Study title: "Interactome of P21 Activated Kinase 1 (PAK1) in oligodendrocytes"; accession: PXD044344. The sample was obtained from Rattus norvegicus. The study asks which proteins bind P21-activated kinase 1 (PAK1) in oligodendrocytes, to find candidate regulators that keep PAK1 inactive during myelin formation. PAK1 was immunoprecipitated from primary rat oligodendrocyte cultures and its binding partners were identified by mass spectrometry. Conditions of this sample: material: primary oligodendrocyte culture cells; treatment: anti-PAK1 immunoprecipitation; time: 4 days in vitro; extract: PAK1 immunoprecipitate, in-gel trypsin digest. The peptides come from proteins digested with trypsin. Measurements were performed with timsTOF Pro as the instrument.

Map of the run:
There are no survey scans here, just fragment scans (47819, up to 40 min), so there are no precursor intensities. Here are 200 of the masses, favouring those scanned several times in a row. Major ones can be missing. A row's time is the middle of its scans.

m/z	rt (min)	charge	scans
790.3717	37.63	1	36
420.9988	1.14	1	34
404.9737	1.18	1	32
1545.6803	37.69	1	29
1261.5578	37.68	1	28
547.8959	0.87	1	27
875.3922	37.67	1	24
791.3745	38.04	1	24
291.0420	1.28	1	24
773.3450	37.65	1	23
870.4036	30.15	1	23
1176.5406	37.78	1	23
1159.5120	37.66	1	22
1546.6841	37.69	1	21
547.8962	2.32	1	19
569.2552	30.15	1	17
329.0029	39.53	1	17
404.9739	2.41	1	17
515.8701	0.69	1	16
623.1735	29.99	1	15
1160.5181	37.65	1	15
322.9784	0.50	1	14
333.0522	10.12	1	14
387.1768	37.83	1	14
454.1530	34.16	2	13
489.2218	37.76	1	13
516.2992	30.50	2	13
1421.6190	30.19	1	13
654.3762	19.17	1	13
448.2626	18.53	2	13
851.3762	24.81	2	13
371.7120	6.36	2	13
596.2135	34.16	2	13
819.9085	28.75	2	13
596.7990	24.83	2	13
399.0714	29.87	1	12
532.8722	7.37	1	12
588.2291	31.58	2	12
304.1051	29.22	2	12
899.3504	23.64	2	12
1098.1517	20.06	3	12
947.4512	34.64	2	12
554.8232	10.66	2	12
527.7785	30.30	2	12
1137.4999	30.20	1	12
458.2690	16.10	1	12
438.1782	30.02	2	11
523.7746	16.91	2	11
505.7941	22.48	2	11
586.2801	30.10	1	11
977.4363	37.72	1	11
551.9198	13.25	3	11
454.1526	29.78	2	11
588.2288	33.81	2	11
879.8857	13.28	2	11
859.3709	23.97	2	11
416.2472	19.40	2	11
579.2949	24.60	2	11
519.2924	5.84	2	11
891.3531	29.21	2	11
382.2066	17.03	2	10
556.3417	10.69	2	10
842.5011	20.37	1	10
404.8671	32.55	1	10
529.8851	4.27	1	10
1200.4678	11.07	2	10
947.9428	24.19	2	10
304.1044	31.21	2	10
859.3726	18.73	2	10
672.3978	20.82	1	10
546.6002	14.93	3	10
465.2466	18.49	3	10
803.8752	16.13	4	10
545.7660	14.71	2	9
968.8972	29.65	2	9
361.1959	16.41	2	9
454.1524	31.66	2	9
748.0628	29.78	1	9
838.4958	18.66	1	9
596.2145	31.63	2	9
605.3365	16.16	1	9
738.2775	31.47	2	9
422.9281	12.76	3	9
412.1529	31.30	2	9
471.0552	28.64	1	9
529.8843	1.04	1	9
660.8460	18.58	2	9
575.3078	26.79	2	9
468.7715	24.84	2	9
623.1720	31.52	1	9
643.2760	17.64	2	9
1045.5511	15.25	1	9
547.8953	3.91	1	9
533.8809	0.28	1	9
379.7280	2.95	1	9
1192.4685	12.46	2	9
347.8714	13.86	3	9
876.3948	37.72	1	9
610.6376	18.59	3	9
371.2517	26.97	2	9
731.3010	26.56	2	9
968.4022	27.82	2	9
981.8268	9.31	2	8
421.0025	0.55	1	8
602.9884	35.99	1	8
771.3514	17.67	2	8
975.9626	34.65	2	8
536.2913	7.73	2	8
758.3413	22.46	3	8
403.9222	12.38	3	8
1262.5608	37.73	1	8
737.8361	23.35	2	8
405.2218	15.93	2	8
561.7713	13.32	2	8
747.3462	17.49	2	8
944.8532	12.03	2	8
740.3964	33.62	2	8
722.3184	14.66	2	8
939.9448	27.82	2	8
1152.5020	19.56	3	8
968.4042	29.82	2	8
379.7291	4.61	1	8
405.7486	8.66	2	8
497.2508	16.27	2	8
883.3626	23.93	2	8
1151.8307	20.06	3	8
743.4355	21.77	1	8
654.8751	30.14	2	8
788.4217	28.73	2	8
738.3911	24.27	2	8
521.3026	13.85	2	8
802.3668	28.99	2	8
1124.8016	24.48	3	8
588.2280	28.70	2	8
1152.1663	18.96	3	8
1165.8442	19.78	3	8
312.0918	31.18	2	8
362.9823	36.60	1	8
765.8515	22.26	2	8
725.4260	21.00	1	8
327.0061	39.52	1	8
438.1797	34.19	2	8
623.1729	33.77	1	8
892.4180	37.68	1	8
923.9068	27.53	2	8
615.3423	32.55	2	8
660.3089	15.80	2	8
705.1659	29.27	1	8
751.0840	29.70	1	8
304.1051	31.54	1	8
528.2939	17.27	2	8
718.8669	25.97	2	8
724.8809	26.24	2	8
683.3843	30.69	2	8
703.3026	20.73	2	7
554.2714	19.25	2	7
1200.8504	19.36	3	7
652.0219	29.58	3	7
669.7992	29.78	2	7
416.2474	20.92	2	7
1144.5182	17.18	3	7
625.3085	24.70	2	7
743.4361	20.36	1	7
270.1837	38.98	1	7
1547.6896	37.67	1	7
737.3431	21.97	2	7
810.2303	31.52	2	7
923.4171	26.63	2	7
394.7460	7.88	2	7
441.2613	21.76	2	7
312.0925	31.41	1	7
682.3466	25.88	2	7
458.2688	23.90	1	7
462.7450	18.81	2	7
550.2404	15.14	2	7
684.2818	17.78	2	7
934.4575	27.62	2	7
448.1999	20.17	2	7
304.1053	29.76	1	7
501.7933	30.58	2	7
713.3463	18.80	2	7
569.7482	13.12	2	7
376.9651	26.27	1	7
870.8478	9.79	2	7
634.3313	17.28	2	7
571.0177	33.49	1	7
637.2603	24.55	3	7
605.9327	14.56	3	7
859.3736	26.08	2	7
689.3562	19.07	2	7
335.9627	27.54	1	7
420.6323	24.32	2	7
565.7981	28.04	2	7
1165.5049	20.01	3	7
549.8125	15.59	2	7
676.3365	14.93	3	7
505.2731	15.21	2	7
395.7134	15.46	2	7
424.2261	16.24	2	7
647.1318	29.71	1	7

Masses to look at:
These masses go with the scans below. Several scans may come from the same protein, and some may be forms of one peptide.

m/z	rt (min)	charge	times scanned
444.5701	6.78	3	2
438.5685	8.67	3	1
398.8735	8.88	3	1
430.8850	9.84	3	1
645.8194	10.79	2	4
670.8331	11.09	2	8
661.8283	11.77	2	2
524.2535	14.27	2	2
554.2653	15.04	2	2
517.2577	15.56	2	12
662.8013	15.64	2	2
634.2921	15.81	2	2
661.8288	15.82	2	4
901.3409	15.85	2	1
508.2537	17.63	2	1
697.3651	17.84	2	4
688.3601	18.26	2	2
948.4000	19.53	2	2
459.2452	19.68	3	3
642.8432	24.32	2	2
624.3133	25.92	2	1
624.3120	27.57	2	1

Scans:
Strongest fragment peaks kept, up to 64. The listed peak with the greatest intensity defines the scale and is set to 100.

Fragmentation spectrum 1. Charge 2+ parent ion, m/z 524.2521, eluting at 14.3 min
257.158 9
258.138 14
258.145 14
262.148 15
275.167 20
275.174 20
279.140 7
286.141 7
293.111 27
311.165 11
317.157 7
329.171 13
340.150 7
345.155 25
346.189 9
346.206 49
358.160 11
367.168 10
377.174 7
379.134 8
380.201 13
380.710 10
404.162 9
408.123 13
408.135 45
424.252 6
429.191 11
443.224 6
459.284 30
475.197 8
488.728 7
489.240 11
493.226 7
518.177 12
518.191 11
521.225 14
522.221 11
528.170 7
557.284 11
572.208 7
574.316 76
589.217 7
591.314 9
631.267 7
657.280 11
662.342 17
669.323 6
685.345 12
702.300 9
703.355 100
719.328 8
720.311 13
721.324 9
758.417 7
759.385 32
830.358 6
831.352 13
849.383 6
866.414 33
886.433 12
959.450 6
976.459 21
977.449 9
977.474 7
Fragment matches: none
Best match: not identified

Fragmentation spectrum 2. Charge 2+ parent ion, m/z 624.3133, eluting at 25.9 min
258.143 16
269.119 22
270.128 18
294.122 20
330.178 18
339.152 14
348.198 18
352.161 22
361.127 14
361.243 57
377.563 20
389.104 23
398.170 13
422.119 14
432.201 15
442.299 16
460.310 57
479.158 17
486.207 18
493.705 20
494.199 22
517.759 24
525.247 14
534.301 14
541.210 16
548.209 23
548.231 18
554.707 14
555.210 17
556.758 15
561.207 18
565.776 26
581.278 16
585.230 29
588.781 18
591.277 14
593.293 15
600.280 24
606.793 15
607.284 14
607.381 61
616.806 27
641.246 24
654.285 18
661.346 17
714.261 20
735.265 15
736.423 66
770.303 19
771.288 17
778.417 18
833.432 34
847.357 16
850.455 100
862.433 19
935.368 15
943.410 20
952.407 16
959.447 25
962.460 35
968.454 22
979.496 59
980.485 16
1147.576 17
Fragment matches: 361.243 is y_3 +TIK, 460.310 is y_4 +V, 607.381 is y_5 +F, 736.423 is y_6 +E, 850.455 is y_7 +N, 979.496 is y_8 +E, 269.119 is b_3 +T[Dehydrated]NA, 398.170 is b_4 +E, 641.246 is b_6 +NE, 442.299 is y_4-H2O, 833.432 is y_7-NH3, 962.460 is y_8-NH3, 1147.576 is y_10-NH3, 494.199 is b_5-H2O, 770.303 is b_7-H2O, 771.288 is b_7-NH3
Best match: T[Dehydrated]NAENEFVTIK
ID confidence: fairly high
Protein: Keratin, type II cytoskeletal 1 (KRT1, P04264, Homo sapiens) (or a close relative), a common contaminant

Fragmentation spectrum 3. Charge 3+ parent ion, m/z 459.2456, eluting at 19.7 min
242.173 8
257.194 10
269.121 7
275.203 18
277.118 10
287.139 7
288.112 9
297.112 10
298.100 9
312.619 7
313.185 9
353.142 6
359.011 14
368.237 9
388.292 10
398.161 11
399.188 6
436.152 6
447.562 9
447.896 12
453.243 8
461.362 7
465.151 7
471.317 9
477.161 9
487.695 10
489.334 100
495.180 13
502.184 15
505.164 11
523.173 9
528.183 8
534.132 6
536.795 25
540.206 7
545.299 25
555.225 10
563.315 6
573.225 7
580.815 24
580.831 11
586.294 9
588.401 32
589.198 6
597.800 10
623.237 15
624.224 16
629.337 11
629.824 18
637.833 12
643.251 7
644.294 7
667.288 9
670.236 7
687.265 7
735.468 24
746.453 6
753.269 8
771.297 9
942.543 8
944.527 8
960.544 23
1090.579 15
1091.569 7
Compared with scan 2, this peptide measures about 128.10 Da heavier. Shifted by that mass: scan 2's y_3 to 489.334 (y_4 here), y_4 to 588.401 (y_5 here), y_5 to 735.468 (y_6 here).
Fragment matches: 275.203 is y_2 +KK, 388.292 is y_3 +I, 489.334 is y_4 +T, 588.401 is y_5 +V, 735.468 is y_6 +F, 368.237 is y_6^2, 960.544 is y_8 +NE[Dehydrated], 545.299 is y_9^2 +E, 580.815 is y_10^2 +A, 637.833 is y_11^2 +N, 257.194 is y_2-H2O, 471.317 is y_4-H2O, 942.543 is y_8-H2O, 269.121 is b_3-H2O, 398.161 is b_4-H2O, 623.237 is b_6-H2O, 624.224 is b_6-NH3, 771.297 is b_7-NH3, 453.243 is prec-H2O^3, 502.184 is ENE[Dehydrated]F internal
Best match: TNAENE[Dehydrated]FVTIKK
ID confidence: medium
Also possible: TNAE[Dehydrated]NEFVTIKK (very low)
The fragments leave the site open.
Protein: Keratin, type II cytoskeletal 1 (KRT1, P04264, Homo sapiens) (or a close relative), a common contaminant

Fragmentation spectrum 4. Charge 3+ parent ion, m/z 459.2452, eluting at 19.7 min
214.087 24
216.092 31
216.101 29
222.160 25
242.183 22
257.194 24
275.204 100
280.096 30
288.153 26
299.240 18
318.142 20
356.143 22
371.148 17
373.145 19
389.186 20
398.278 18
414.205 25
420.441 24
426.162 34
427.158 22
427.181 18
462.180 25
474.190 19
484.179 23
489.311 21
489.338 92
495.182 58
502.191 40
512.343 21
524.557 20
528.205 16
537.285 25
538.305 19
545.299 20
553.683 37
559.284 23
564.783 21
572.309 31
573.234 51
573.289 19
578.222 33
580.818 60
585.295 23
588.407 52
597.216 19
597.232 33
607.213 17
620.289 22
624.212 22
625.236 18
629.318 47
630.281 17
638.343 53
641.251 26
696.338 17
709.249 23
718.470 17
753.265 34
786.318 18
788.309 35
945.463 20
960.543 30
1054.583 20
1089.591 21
Compared with scan 2, the neutral mass is about 128.10 Da heavier. Recurring here: scan 2's b_6. Shifted by that mass: scan 2's y_3 to 489.338 (y_4 here), y_4 to 588.407 (y_5 here).
Fragment matches: 275.204 is y_2 +KK, 489.338 is y_4 +TI, 588.407 is y_5 +V, 960.543 is y_8 +NE[Dehydrated]F, 1089.591 is y_9 +E, 545.299 is y_9^2, 580.818 is y_10^2 +A, 641.251 is b_6, 257.194 is y_2-H2O, 572.309 is y_10-NH3^2, 426.162 is AENE[Dehydrated] internal, 502.191 is ENE[Dehydrated]F internal
Best match: TNAENE[Dehydrated]FVTIKK
ID confidence: medium
Also possible: TNAE[Dehydrated]NEFVTIKK (very low)
The fragments leave the site open.
Protein: Keratin, type II cytoskeletal 1 (KRT1, P04264, Homo sapiens) (or a close relative), a common contaminant

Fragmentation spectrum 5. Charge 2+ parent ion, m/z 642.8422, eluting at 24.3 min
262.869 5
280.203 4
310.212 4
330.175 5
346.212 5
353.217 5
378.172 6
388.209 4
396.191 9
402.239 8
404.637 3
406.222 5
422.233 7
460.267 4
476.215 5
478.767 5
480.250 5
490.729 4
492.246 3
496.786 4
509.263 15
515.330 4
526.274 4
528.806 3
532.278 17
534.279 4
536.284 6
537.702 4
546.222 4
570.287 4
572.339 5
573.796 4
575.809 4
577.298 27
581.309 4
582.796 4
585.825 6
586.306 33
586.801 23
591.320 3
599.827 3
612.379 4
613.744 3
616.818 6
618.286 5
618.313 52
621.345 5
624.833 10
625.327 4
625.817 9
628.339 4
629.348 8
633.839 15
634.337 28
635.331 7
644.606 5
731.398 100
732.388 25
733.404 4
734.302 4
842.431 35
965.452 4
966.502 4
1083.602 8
Fragment matches: 402.239 is y_3 +LNR, 618.313 is y_5 +SE, 731.398 is y_6 +I, 842.431 is y_7 +E[Dehydrated], 1083.602 is y_9 +KI, 585.825 is y_10^2 +S, 330.175 is b_3 +NSK, 577.298 is y_10-NH3^2, 536.284 is b_5-H2O, 633.839 is prec-H2O^2, 634.337 is prec-NH3^2, 353.217 is KIE[Dehydrated] internal
Best match: NSKIE[Dehydrated]ISELNR
ID confidence: fairly high
Protein: Keratin, type II cytoskeletal 1 (KRT1, P04264, Homo sapiens) (or a close relative), a common contaminant

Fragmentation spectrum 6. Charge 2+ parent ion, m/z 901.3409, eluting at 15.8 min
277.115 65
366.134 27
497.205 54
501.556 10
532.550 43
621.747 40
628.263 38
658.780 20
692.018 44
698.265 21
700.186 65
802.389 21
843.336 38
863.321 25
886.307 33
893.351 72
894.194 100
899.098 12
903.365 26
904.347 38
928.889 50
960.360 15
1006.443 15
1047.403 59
Fragment matches: 277.115 is y_4, 497.205 is y_6 +YG, 698.265 is y_9 +GGS, 903.365 is b_10, 960.360 is b_11 +G, 1047.403 is b_12 +S
Best match: GSYGSGGSSYGSGGGSYGSGGG
ID confidence: fairly high
Protein: Keratin, type II cytoskeletal 1 (KRT1, P04264, Homo sapiens) (or a close relative), a common contaminant

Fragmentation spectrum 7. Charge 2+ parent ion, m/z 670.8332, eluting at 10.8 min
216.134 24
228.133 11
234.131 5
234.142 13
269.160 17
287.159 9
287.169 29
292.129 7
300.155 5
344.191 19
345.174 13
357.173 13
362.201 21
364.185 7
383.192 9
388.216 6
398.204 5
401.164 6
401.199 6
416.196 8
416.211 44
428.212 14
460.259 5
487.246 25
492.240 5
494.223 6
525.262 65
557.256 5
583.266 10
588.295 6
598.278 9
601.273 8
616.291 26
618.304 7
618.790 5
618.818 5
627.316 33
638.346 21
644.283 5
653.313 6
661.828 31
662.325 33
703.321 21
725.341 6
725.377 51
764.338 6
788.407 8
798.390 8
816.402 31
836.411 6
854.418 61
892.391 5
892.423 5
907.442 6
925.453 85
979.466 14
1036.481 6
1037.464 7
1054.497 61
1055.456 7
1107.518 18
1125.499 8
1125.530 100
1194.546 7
Fragment matches: 234.142 is y_2 +SK, 362.201 is y_3 +Q, 525.262 is y_4 +Y, 638.346 is y_5 +L, 725.377 is y_6 +S, 854.418 is y_7 +E, 925.453 is y_8 +A, 1054.497 is y_9 +E, 1125.530 is y_10 +A, 627.316 is y_11^2 +K, 216.134 is b_2 +SK, 287.169 is b_3 +A, 416.211 is b_4 +E, 487.246 is b_5 +A, 616.291 is b_6 +E, 703.321 is b_7 +S, 816.402 is b_8 +L, 979.466 is b_9 +Y, 1107.518 is b_10 +Q, 1194.546 is b_11 +S, 344.191 is y_3-H2O, 345.174 is y_3-NH3, 836.411 is y_7-H2O, 907.442 is y_8-H2O, 1036.481 is y_9-H2O, 1037.464 is y_9-NH3, 618.304 is y_11-H2O^2, 269.160 is b_3-H2O, 398.204 is b_4-H2O, 598.278 is b_6-H2O, 798.390 is b_8-H2O, 388.216 is a_4, 588.295 is a_6, 788.407 is a_8, 661.828 is prec-H2O^2, 662.325 is prec-NH3^2, 292.129 is YQ internal, 364.185 is SLY internal, 401.164 is AEAE internal, 401.199 is AESL internal, 492.240 is SLYQ internal
Best match: SKAEAESLYQSK
ID confidence: high
Protein: Keratin, type II cytoskeletal 1 (KRT1, P04264, Homo sapiens) (or a close relative), a common contaminant

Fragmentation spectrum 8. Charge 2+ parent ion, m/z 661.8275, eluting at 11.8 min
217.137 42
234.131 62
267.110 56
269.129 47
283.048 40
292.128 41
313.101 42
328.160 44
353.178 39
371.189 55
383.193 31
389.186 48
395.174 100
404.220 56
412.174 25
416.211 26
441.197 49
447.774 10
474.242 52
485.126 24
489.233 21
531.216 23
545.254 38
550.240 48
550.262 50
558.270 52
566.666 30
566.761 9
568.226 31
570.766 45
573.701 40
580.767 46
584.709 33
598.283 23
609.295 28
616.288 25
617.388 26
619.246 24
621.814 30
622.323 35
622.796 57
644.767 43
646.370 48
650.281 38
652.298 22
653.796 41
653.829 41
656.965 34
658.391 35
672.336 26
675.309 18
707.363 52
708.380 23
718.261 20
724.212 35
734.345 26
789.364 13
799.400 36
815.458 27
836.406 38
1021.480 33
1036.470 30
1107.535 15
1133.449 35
Fragment matches: 707.363 is y_6, 836.406 is y_7 +E, 1036.470 is y_9 +EA, 1107.535 is y_10 +A, 416.211 is b_4, 616.288 is b_6 +AE, 545.254 is b_10^2, 609.295 is y_11-H2O^2, 598.283 is b_6-H2O
Best match: SKAEAES[Dehydrated]LYQSK
ID confidence: very low
Also possible: SKAEAESLYQS[Dehydrated]K (very low)
The fragments leave the site open.
Protein: Keratin, type II cytoskeletal 1 (KRT1, P04264, Homo sapiens) (or a close relative), a common contaminant, if the peptide is right

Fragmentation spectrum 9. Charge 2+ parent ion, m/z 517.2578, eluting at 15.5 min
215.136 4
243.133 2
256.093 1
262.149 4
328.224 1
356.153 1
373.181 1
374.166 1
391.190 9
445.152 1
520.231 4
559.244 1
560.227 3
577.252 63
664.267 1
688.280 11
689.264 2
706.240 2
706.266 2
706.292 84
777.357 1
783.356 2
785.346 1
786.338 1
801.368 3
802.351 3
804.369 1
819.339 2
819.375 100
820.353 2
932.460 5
Fragment matches: 262.149 is y_2 +SR, 391.190 is y_3 +E, 520.231 is y_4 +E, 577.252 is y_5 +G, 706.292 is y_6 +E, 819.375 is y_7 +L, 932.460 is y_8 +L, 215.136 is b_2 +TL, 328.224 is b_3 +L, 373.181 is y_3-H2O, 374.166 is y_3-NH3, 559.244 is y_5-H2O, 560.227 is y_5-NH3, 688.280 is y_6-H2O, 689.264 is y_6-NH3, 801.368 is y_7-H2O, 802.351 is y_7-NH3, 243.133 is LE internal, 445.152 is EGEE internal
Best match: TLLEGEESR
ID confidence: high
Protein: Keratin, type II cytoskeletal 1 (KRT1, P04264, Homo sapiens) (or a close relative), a common contaminant

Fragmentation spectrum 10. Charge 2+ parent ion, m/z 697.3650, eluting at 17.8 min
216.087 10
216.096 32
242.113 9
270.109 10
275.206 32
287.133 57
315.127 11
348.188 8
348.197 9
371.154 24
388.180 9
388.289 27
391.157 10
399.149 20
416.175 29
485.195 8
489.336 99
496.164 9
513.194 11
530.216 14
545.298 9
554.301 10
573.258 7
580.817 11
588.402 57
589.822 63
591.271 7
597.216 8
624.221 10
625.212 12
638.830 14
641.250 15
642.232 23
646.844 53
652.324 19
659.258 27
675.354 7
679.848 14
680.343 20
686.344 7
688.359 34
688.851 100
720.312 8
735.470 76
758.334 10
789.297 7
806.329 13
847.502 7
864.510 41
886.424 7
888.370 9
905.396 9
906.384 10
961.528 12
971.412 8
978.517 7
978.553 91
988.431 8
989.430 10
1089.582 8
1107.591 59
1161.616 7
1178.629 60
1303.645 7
Fragment matches: 275.206 is y_2 +KK, 388.289 is y_3 +I, 489.336 is y_4 +T, 588.402 is y_5 +V, 735.470 is y_6 +F, 864.510 is y_7 +E, 978.553 is y_8 +N, 1107.591 is y_9 +E, 554.301 is y_9^2, 1178.629 is y_10 +A, 589.822 is y_10^2, 646.844 is y_11^2 +N, 216.096 is b_2 +TN, 287.133 is b_3 +A, 416.175 is b_4 +E, 530.216 is b_5 +N, 659.258 is b_6 +E, 806.329 is b_7 +F, 905.396 is b_8 +V, 961.528 is y_8-NH3, 1089.582 is y_9-H2O, 545.298 is y_9-H2O^2, 1161.616 is y_10-NH3, 580.817 is y_10-H2O^2, 270.109 is b_3-NH3, 399.149 is b_4-NH3, 513.194 is b_5-NH3, 641.250 is b_6-H2O, 642.232 is b_6-NH3, 789.297 is b_7-NH3, 888.370 is b_8-NH3, 988.431 is b_9-H2O, 388.180 is a_4, 688.359 is prec-H2O^2, 688.851 is prec-NH3^2, 315.127 is NAE internal, 348.188 is FVT internal, 391.157 is NEF internal, 989.430 is b_9-H2O 13C
Best match: TNAENEFVTIKK
ID confidence: high
Protein: Keratin, type II cytoskeletal 1 (KRT1, P04264, Homo sapiens) (or a close relative), a common contaminant

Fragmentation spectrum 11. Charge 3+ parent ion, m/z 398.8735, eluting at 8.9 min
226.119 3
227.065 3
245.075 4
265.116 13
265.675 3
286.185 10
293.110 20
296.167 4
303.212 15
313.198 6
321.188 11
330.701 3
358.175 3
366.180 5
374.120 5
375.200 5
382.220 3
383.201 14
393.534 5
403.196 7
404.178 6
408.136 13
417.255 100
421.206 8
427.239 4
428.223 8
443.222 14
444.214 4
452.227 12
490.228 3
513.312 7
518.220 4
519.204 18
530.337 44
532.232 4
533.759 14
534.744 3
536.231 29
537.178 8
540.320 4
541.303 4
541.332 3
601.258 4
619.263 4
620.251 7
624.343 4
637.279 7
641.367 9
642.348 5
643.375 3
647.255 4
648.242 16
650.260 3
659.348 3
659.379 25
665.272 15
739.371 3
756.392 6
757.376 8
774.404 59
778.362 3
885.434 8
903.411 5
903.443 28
Fragment matches: 303.212 is y_2 +KR, 417.255 is y_3 +N, 530.337 is y_4 +I, 265.675 is y_4^2, 659.379 is y_5 +E, 774.404 is y_6 +D, 903.443 is y_7 +E, 452.227 is y_7^2, 533.759 is y_8^2 +Y, 421.206 is b_3 +KYE, 536.231 is b_4 +D, 665.272 is b_5 +E, 778.362 is b_6 +I, 286.185 is y_2-NH3, 513.312 is y_4-NH3, 641.367 is y_5-H2O, 642.348 is y_5-NH3, 321.188 is y_5-H2O^2, 756.392 is y_6-H2O, 757.376 is y_6-NH3, 885.434 is y_7-H2O, 443.222 is y_7-H2O^2, 403.196 is b_3-H2O, 404.178 is b_3-NH3, 518.220 is b_4-H2O, 519.204 is b_4-NH3, 648.242 is b_5-NH3, 637.279 is a_5, 227.065 is ED-H2O internal, 245.075 is ED internal, 265.116 is YE-CO internal, 293.110 is YE internal, 408.136 is YED internal, 537.178 is YEDE internal
Best match: KYEDEINKR
ID confidence: high
Protein: Keratin, type II cytoskeletal 1 (KRT1, P04264, Homo sapiens) (or a close relative), a common contaminant

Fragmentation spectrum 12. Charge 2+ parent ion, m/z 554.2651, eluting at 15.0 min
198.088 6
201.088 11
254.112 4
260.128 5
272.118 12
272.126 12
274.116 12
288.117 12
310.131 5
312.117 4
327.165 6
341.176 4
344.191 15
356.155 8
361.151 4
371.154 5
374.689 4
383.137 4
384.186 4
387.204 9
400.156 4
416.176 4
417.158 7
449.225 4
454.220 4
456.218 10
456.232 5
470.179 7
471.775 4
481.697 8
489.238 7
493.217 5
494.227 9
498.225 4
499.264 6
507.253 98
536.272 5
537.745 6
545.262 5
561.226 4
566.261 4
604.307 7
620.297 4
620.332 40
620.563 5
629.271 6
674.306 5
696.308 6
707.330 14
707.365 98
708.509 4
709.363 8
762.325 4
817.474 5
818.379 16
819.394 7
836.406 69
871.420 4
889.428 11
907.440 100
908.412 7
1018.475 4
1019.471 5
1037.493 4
Fragment matches: 344.191 is y_3 +QS[Dehydrated]K, 507.253 is y_4 +Y, 620.332 is y_5 +L, 707.365 is y_6 +S, 836.406 is y_7 +E, 907.440 is y_8 +A, 454.220 is y_8^2, 201.088 is b_2 +AE, 272.126 is b_3 +A, 327.165 is y_3-NH3, 489.238 is y_4-H2O, 819.394 is y_7-NH3, 889.428 is y_8-H2O, 1018.475 is y_9-H2O, 1019.471 is y_9-NH3, 254.112 is b_3-H2O, 470.179 is b_5-H2O, 545.262 is prec-H2O^2, 288.117 is AES internal, 417.158 is EAES internal
Best match: AEAESLYQS[Dehydrated]K
ID confidence: fairly high
Protein: Keratin, type II cytoskeletal 1 (KRT1, P04264, Homo sapiens) (or a close relative), a common contaminant

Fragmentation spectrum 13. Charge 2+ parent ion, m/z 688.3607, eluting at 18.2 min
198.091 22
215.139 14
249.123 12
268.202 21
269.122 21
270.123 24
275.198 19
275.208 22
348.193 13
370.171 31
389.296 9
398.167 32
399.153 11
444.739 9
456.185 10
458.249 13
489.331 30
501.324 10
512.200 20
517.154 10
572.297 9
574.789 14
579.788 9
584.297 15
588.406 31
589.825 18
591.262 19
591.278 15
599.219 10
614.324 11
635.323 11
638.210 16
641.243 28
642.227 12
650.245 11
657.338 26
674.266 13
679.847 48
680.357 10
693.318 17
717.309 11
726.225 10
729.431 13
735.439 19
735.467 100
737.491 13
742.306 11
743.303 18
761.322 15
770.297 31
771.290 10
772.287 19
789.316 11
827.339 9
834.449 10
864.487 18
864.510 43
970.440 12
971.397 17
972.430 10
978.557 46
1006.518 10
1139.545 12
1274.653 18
Against scan 10, this peptide measures about 18.01 Da lighter. The peaks in common include that scan's y_2, y_4, y_5, y_6, y_7, y_8 and y_10^2. Shifted by that mass: that scan's b_2 to 198.091, b_3 to 269.122, b_4 to 398.167, b_5 to 512.200, b_6 to 641.243.
Fragment matches: 275.208 is y_2 +KK, 489.331 is y_4 +TI, 588.406 is y_5 +V, 735.467 is y_6 +F, 864.510 is y_7 +E, 978.557 is y_8 +N, 589.825 is y_10^2 +AE, 198.091 is b_2 +T[Dehydrated]N, 269.122 is b_3 +A, 398.167 is b_4 +E, 512.200 is b_5 +N, 641.243 is b_6 +E, 1274.653 is y_11-H2O, 770.297 is b_7-H2O, 771.290 is b_7-NH3, 970.440 is b_9-H2O, 971.397 is b_9-NH3, 370.171 is a_4, 679.847 is prec-NH3^2, 215.139 is TI internal, 348.193 is FVT internal
Best match: T[Dehydrated]NAENEFVTIKK
ID confidence: fairly high
Protein: Keratin, type II cytoskeletal 1 (KRT1, P04264, Homo sapiens) (or a close relative), a common contaminant

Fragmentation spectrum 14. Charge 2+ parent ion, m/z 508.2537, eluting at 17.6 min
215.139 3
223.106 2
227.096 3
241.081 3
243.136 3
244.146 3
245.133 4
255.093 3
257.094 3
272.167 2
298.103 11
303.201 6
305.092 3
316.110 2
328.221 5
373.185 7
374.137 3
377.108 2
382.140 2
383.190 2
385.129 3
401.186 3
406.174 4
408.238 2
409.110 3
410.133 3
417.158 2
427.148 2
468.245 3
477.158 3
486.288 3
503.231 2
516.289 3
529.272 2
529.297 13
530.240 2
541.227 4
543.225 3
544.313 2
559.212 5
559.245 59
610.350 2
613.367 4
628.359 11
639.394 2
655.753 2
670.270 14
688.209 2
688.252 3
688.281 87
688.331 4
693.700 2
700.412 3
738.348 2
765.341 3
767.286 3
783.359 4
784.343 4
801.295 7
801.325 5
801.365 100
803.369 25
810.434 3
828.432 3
Fragment matches: 373.185 is y_3 +E[Dehydrated]SR, 559.245 is y_5 +GE, 688.281 is y_6 +E, 801.365 is y_7 +L, 401.186 is y_7^2, 215.139 is b_2 +TL, 328.221 is b_3 +L, 541.227 is y_5-H2O, 670.270 is y_6-H2O, 783.359 is y_7-H2O, 784.343 is y_7-NH3, 241.081 is EE[Dehydrated] internal, 298.103 is GEE[Dehydrated] internal, 316.110 is EGE internal
Best match: TLLEGEE[Dehydrated]SR
ID confidence: low
Also possible: TLLEGEES[Dehydrated]R (low); TLLEGE[Dehydrated]ESR (very low)
The fragments leave the site open.
Protein: Keratin, type II cytoskeletal 1 (KRT1, P04264, Homo sapiens) (or a close relative), a common contaminant

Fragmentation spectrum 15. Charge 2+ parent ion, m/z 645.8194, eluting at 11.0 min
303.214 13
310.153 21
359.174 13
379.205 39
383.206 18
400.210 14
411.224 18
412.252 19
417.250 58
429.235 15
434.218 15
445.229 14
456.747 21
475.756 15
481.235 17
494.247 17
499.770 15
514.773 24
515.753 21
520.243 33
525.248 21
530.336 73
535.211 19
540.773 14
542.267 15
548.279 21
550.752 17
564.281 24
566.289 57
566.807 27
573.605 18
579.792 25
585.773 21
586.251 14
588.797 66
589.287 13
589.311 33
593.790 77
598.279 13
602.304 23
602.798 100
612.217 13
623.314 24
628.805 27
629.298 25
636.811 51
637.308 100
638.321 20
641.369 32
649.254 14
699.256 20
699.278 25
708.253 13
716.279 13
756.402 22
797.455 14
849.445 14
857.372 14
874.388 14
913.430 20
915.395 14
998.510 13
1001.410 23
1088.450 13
Compared with scan 11, this peptide measures about 96.03 Da heavier. Recurring here: that scan's y_2, y_3 and y_4. Shifted by that mass: scan 11's b_6 to 874.388 (b_7 here).
Fragment matches: 303.214 is y_2 +KR, 417.250 is y_3 +N, 530.336 is y_4 +I, 641.369 is y_5 +E[Dehydrated], 756.402 is y_6 +D, 588.797 is y_9^2 +KYE, 874.388 is b_7, 434.218 is y_7-H2O^2, 515.753 is y_8-H2O^2, 579.792 is y_9-H2O^2, 857.372 is b_7-NH3, 636.811 is prec-H2O^2, 637.308 is prec-NH3^2
Best match: NKYEDE[Dehydrated]INKR
ID confidence: medium
Also possible: NKYED[Dehydrated]EINKR (very low)
The fragments leave the site open.
Protein: Keratin, type II cytoskeletal 1 (KRT1, P04264, Homo sapiens) (or a close relative), a common contaminant

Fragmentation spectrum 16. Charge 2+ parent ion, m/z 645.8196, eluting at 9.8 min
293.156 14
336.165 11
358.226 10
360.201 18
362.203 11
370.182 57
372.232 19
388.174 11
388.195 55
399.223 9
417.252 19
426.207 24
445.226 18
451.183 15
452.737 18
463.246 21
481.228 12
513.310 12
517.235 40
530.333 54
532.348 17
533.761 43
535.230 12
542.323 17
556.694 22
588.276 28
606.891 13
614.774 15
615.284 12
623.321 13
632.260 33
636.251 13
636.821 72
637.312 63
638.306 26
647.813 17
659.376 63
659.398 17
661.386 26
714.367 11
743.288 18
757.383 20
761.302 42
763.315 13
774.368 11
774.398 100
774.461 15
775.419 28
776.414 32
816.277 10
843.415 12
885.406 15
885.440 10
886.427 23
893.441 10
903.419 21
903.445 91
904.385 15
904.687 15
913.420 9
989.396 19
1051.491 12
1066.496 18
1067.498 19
Fragment matches: none
Best match: none found

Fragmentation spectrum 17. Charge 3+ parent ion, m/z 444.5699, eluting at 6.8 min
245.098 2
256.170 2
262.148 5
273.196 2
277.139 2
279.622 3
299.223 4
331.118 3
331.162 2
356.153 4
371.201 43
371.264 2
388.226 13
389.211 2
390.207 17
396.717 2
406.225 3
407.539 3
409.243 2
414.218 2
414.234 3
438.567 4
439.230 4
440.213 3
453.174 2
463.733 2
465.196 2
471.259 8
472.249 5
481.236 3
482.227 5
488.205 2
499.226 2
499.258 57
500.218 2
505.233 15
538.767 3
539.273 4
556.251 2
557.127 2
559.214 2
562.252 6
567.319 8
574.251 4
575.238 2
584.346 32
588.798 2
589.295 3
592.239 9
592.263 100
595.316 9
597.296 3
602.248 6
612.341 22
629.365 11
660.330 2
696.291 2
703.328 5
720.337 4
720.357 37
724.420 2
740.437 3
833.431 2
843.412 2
Fragment matches: 262.148 is y_2 +SR, 390.207 is y_3 +Q, 505.233 is y_4 +D, 592.263 is y_5 +S, 720.357 is y_6 +K, 833.431 is y_7 +L, 538.767 is y_9^2 +DQ, 256.170 is b_2 +RV, 371.201 is b_3 +D, 499.258 is b_4 +Q, 612.341 is b_5 +L, 740.437 is b_6 +K, 414.234 is b_7^2 +S, 488.205 is y_4-NH3, 574.251 is y_5-H2O, 575.238 is y_5-NH3, 703.328 is y_6-NH3, 472.249 is y_8-H2O^2, 482.227 is b_4-NH3, 595.316 is b_5-NH3, 584.346 is a_5, 438.567 is prec-H2O^3
Best match: RVDQLKSDQSR
ID confidence: high
Protein: Keratin, type II cytoskeletal 1 (KRT1, P04264, Homo sapiens) (or a close relative), a common contaminant

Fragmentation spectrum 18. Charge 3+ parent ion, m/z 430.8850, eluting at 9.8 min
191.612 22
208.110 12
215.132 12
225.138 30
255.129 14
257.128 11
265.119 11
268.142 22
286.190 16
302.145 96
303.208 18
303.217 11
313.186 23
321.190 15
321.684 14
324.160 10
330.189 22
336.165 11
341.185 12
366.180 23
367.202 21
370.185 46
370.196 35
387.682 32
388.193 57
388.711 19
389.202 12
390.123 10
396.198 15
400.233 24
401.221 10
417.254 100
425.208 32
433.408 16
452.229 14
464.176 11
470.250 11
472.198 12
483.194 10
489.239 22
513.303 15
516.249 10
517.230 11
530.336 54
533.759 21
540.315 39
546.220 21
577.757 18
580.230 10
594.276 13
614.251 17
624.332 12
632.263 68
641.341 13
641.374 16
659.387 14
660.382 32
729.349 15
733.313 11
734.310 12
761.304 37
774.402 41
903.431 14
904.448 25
Fragment matches: none
Best match: unidentified

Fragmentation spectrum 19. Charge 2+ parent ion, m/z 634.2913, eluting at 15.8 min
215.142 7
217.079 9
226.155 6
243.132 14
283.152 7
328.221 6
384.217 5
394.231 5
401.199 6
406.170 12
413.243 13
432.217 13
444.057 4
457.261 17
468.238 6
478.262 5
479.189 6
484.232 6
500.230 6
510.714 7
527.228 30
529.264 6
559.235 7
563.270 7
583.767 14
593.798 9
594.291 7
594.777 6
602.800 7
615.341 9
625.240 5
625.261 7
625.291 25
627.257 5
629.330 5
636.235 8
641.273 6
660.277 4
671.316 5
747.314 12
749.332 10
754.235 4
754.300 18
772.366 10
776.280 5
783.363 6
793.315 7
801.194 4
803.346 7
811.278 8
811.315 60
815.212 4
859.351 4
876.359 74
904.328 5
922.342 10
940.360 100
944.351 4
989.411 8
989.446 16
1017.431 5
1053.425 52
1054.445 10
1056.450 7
Relative to scan 9, this peptide measures about 234.07 Da heavier. Shared peaks include that scan's b_2 and b_3. Shifted by that mass: scan 9's y_3 to 625.261 (y_5 here), y_4 to 754.300 (y_6 here), y_5 to 811.315 (y_7 here), y_6 to 940.360 (y_8 here), y_7 to 1053.425 (y_9 here).
Fragment matches: 625.261 is y_5, 754.300 is y_6 +E, 811.315 is y_7 +G, 406.170 is y_7^2, 940.360 is y_8 +E, 1053.425 is y_9 +L, 527.228 is y_9^2, 583.767 is y_10^2 +L, 215.142 is b_2 +TL, 328.221 is b_3 +L, 457.261 is b_4 +E, 772.366 is b_7 +GEE, 432.217 is y_4-CH4SO, 479.189 is y_4-NH3, 793.315 is y_7-H2O, 876.359 is y_8-CH4SO, 922.342 is y_8-H2O, 989.446 is y_9-CH4SO, 625.291 is prec-H2O^2, 217.079 is ES internal, 243.132 is LE internal
Best match: TLLEGEESRM[Oxidation]S
ID confidence: high
Protein: Keratin, type II cytoskeletal 1 (KRT1, P04264, Homo sapiens) (or a close relative), a common contaminant

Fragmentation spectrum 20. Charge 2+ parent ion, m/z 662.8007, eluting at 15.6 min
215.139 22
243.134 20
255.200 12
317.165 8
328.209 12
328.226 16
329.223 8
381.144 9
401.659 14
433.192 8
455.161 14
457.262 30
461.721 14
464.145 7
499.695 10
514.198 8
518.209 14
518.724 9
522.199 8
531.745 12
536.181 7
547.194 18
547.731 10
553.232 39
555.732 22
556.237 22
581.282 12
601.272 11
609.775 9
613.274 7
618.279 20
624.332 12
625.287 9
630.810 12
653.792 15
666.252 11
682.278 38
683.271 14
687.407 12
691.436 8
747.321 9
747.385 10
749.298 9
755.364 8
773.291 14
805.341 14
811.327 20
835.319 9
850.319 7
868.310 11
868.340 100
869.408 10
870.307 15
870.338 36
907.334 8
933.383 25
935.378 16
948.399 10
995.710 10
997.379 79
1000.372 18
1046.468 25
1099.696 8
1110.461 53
Relative to scan 19, this peptide measures about 57.02 Da heavier. The peaks in common include scan 19's b_2, b_3 and b_4. Moved by the same mass: scan 19's y_5 to 682.278 (y_6 here), y_6 to 811.327 (y_7 here), y_7 to 868.340 (y_8 here), y_8 to 997.379 (y_9 here), y_9 to 1110.461 (y_10 here).
Fragment matches: 553.232 is y_5, 682.278 is y_6 +E, 811.327 is y_7 +E, 868.340 is y_8 +G, 997.379 is y_9 +E, 1110.461 is y_10 +L, 555.732 is y_10^2, 215.139 is b_2 +TL, 328.226 is b_3 +L, 457.262 is b_4 +E, 625.287 is b_11^2, 618.279 is y_6-CH4SO, 747.321 is y_7-CH4SO, 850.319 is y_8-H2O, 933.383 is y_9-CH4SO, 1046.468 is y_10-CH4SO, 653.792 is prec-H2O^2, 243.134 is LE internal, 556.237 is y_10^2 13C
Best match: TLLEGEESRM[Oxidation]SG
ID confidence: high
Protein: Keratin, type II cytoskeletal 1 (KRT1, P04264, Homo sapiens) (or a close relative), a common contaminant

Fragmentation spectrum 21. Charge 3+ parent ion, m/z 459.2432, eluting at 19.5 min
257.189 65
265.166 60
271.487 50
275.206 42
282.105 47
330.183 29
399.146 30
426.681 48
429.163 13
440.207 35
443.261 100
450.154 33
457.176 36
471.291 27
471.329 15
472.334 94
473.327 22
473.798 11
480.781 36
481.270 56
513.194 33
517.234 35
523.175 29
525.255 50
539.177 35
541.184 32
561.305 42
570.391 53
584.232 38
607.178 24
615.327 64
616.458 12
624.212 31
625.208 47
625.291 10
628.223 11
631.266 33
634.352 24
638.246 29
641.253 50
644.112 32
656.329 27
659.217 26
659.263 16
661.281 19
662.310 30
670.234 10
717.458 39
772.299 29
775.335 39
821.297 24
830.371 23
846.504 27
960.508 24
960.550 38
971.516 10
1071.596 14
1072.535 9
Against scan 10, this peptide measures about 18.01 Da lighter. The peaks in common include that scan's b_6 and y_2. Moved by the same mass: scan 10's y_4 to 471.329, y_5 to 570.391, y_6 to 717.458, y_7 to 846.504, y_8 to 960.550.
Fragment matches: 275.206 is y_2 +KK, 471.329 is y_4 +T[Dehydrated]I, 570.391 is y_5 +V, 717.458 is y_6 +F, 846.504 is y_7 +E, 960.550 is y_8 +N, 480.781 is y_8^2, 659.263 is b_6, 1071.596 is y_9-H2O, 399.146 is b_4-NH3, 513.194 is b_5-NH3, 641.253 is b_6-H2O, 631.266 is a_6, 443.261 is FVT[Dehydrated]I internal
Best match: TNAENEFVT[Dehydrated]IKK
ID confidence: fairly high
Protein: Keratin, type II cytoskeletal 1 (KRT1, P04264, Homo sapiens) (or a close relative), a common contaminant

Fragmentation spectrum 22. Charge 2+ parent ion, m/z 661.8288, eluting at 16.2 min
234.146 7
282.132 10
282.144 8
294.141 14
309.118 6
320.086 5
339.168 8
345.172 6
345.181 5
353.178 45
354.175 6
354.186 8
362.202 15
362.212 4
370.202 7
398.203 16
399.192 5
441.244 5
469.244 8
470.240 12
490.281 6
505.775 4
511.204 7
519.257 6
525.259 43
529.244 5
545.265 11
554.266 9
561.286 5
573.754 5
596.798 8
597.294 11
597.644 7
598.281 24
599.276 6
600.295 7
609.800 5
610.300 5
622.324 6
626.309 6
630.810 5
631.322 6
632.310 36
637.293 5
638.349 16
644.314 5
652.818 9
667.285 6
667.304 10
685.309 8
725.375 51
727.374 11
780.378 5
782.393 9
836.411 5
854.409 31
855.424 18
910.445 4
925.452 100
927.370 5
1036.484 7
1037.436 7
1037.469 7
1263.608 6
Compared with scan 7, the neutral mass is about 18.01 Da lighter. Recurring here: scan 7's y_2, y_3, y_4, y_5, y_6, y_7 and y_8. Moved by the same mass: scan 7's b_4 to 398.203, b_5 to 469.244, b_6 to 598.281, b_7 to 685.309, y_9 to 1036.484.
Fragment matches: 234.146 is y_2 +SK, 362.202 is y_3 +Q, 525.259 is y_4 +Y, 638.349 is y_5 +L, 725.375 is y_6 +S, 854.409 is y_7 +E, 925.452 is y_8 +A, 1036.484 is y_9 +E[Dehydrated], 554.266 is y_10^2 +A, 398.203 is b_4, 469.244 is b_5 +A, 598.281 is b_6 +E, 685.309 is b_7 +S, 545.265 is b_10^2 +LYQ, 345.181 is y_3-NH3, 354.186 is y_6-H2O^2, 836.411 is y_7-H2O, 609.800 is y_11-NH3^2, 667.304 is b_7-H2O, 780.378 is b_8-H2O, 441.244 is a_5, 652.818 is prec-H2O^2, 610.300 is y_11-NH3^2 13C
Best match: SKAE[Dehydrated]AESLYQSK
ID confidence: low
Also possible: S[Dehydrated]KAEAESLYQSK (very low)
The fragments leave the site open.
Protein: Keratin, type II cytoskeletal 1 (KRT1, P04264, Homo sapiens) (or a close relative), a common contaminant

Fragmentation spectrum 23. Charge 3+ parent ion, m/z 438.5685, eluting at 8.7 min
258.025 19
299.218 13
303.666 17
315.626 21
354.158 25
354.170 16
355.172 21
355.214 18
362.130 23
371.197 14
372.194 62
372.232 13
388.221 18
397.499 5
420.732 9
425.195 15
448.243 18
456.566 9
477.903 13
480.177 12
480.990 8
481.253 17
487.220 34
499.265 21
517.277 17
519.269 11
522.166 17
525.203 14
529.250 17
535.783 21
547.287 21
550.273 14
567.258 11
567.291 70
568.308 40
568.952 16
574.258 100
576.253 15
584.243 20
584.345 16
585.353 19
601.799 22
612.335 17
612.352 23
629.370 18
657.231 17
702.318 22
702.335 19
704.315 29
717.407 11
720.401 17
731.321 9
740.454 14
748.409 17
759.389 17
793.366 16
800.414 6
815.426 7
Against scan 17, this peptide measures about 18.00 Da lighter. Recurring here: scan 17's b_3, b_4, b_5 and b_6. Shifted by that mass: scan 17's y_3 to 372.194, y_4 to 487.220, y_5 to 574.258, y_7 to 815.426.
Fragment matches: 372.194 is y_3 +QS[Dehydrated]R, 487.220 is y_4 +D, 574.258 is y_5 +S, 815.426 is y_7 +LK, 371.197 is b_3 +RVD, 499.265 is b_4 +Q, 612.352 is b_5 +L, 740.454 is b_6 +K, 535.783 is b_9^2 +SDQ, 355.172 is y_3-NH3, 481.253 is b_4-H2O
Best match: RVDQLKSDQS[Dehydrated]R
ID confidence: fairly high
Protein: Keratin, type II cytoskeletal 1 (KRT1, P04264, Homo sapiens) (or a close relative), a common contaminant

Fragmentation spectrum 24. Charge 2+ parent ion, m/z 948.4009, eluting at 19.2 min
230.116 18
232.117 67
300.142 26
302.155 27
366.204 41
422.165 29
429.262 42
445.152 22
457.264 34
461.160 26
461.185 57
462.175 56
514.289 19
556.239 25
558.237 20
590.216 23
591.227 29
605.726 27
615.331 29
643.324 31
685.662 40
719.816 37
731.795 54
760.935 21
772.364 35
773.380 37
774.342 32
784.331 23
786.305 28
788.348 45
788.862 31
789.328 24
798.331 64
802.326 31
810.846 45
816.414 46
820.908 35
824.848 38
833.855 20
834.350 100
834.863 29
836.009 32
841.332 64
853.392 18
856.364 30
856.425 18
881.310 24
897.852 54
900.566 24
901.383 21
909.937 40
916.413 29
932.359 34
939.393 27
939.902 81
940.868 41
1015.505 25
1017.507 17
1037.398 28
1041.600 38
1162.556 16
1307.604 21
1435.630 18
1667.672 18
Compared with scan 19, this peptide measures about 628.22 Da heavier. The peaks in common include that scan's b_4 and b_7. Shifted by that mass, divided by the ion's charge: that scan's y_9^2 to 841.332 (y_15^2 here).
Fragment matches: 230.116 is y_2 +PN, 461.185 is y_4 +C[Carbamidomethyl]A, 590.216 is y_5 +E, 881.310 is y_8 +M[Oxidation]SG, 1037.398 is y_9 +R, 841.332 is y_15^2, 457.264 is b_4, 514.289 is b_5 +G, 643.324 is b_6 +E, 772.364 is b_7 +E, 1015.505 is b_9 +SR, 1162.556 is b_10 +M[Oxidation], 1435.630 is b_13 +SGE, 798.331 is b_14^2 +C[Carbamidomethyl], 833.855 is b_15^2 +A, 789.328 is b_14-H2O^2, 824.848 is b_15-H2O^2, 615.331 is a_6, 916.413 is prec-CH4SO^2, 939.393 is prec-H2O^2, 939.902 is prec-NH3^2, 445.152 is EGEE internal
Best match: TLLEGEESRM[Oxidation]SGEC[Carbamidomethyl]APN
ID confidence: high
Protein: Keratin, type II cytoskeletal 1 (KRT1, P04264, Homo sapiens) (or a close relative), a common contaminant

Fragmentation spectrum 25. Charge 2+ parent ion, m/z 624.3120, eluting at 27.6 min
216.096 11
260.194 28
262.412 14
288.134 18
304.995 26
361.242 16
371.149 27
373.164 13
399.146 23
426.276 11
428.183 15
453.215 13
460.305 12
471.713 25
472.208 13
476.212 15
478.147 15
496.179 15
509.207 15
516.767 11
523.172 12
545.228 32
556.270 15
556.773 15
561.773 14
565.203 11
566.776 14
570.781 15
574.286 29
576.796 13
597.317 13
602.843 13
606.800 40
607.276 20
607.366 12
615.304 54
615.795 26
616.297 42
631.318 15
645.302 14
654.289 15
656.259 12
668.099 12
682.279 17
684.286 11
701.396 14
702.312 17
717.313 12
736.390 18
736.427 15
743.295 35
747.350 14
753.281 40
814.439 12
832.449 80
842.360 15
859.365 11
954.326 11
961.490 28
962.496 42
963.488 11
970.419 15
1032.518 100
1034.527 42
Relative to scan 13, this peptide measures about 128.10 Da lighter. Shifted by that mass: scan 13's y_4 to 361.242 (y_3 here), y_5 to 460.305 (y_4 here), y_6 to 607.366 (y_5 here).
Fragment matches: 260.194 is y_2 +IK, 361.242 is y_3 +T, 460.305 is y_4 +V, 607.366 is y_5 +F, 832.449 is y_7 +NE[Dehydrated], 961.490 is y_8 +E, 1032.518 is y_9 +A, 516.767 is y_9^2, 216.096 is b_2 +TN, 814.439 is y_7-H2O, 399.146 is b_4-NH3, 970.419 is b_9-H2O, 615.304 is prec-H2O^2, 615.795 is prec-NH3^2
Best match: TNAENE[Dehydrated]FVTIK
ID confidence: medium
Protein: Keratin, type II cytoskeletal 1 (KRT1, P04264, Homo sapiens) (or a close relative), a common contaminant, if the peptide is right

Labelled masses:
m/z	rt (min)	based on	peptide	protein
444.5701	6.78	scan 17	RVDQLKSDQSR	KRT1 of Homo sapiens (or a close relative), a contaminant
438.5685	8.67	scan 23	RVDQLKSDQS[Dehydrated]R	KRT1 of Homo sapiens (or a close relative), a contaminant
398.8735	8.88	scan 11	KYEDEINKR	KRT1 of Homo sapiens (or a close relative), a contaminant
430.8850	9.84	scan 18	unassigned	-
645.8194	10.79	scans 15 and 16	NKYEDE[Dehydrated]INKR (site uncertain)	KRT1 of Homo sapiens (or a close relative), a contaminant
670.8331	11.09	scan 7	SKAEAESLYQSK	KRT1 of Homo sapiens (or a close relative), a contaminant
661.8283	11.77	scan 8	SKAEAES[Dehydrated]LYQSK (only a guess)	KRT1 of Homo sapiens (or a close relative), a contaminant, if the peptide is right
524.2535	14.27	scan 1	unassigned	-
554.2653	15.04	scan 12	AEAESLYQS[Dehydrated]K	KRT1 of Homo sapiens (or a close relative), a contaminant
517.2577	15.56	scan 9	TLLEGEESR	KRT1 of Homo sapiens (or a close relative), a contaminant
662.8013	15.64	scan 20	TLLEGEESRM[Oxidation]SG	KRT1 of Homo sapiens (or a close relative), a contaminant
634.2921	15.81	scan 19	TLLEGEESRM[Oxidation]S	KRT1 of Homo sapiens (or a close relative), a contaminant
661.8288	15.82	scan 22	SKAE[Dehydrated]AESLYQSK (site uncertain)	KRT1 of Homo sapiens (or a close relative), a contaminant
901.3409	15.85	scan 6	GSYGSGGSSYGSGGGSYGSGGG	KRT1 of Homo sapiens (or a close relative), a contaminant
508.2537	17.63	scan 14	TLLEGEE[Dehydrated]SR (site uncertain)	KRT1 of Homo sapiens (or a close relative), a contaminant
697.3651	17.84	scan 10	TNAENEFVTIKK	KRT1 of Homo sapiens (or a close relative), a contaminant
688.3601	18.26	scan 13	T[Dehydrated]NAENEFVTIKK	KRT1 of Homo sapiens (or a close relative), a contaminant
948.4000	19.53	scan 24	TLLEGEESRM[Oxidation]SGEC[Carbamidomethyl]APN	KRT1 of Homo sapiens (or a close relative), a contaminant
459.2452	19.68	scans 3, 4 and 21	TNAENEFVT[Dehydrated]IKK	KRT1 of Homo sapiens (or a close relative), a contaminant
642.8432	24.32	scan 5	NSKIE[Dehydrated]ISELNR	KRT1 of Homo sapiens (or a close relative), a contaminant
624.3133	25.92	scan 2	T[Dehydrated]NAENEFVTIK	KRT1 of Homo sapiens (or a close relative), a contaminant
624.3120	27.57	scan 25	TNAENE[Dehydrated]FVTIK (uncertain)	KRT1 of Homo sapiens (or a close relative), a contaminant, if the peptide is right

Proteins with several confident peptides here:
- Scans 2, 3, 4, 5, 6, 7, 9, 10, 11, 12, 13, 14, 15, 17, 19, 20, 21, 22, 23 and 24: 13 peptides of Keratin, type II cytoskeletal 1 (KRT1, P04264, Homo sapiens), a common contaminant. These scans cover residues 241-251, 268-289, 365-376, 393-403, 484-500 and 550-571 of its 644 residues. 2 of the peptides could also come from a close relative. Scans 8 and 25 may belong here too.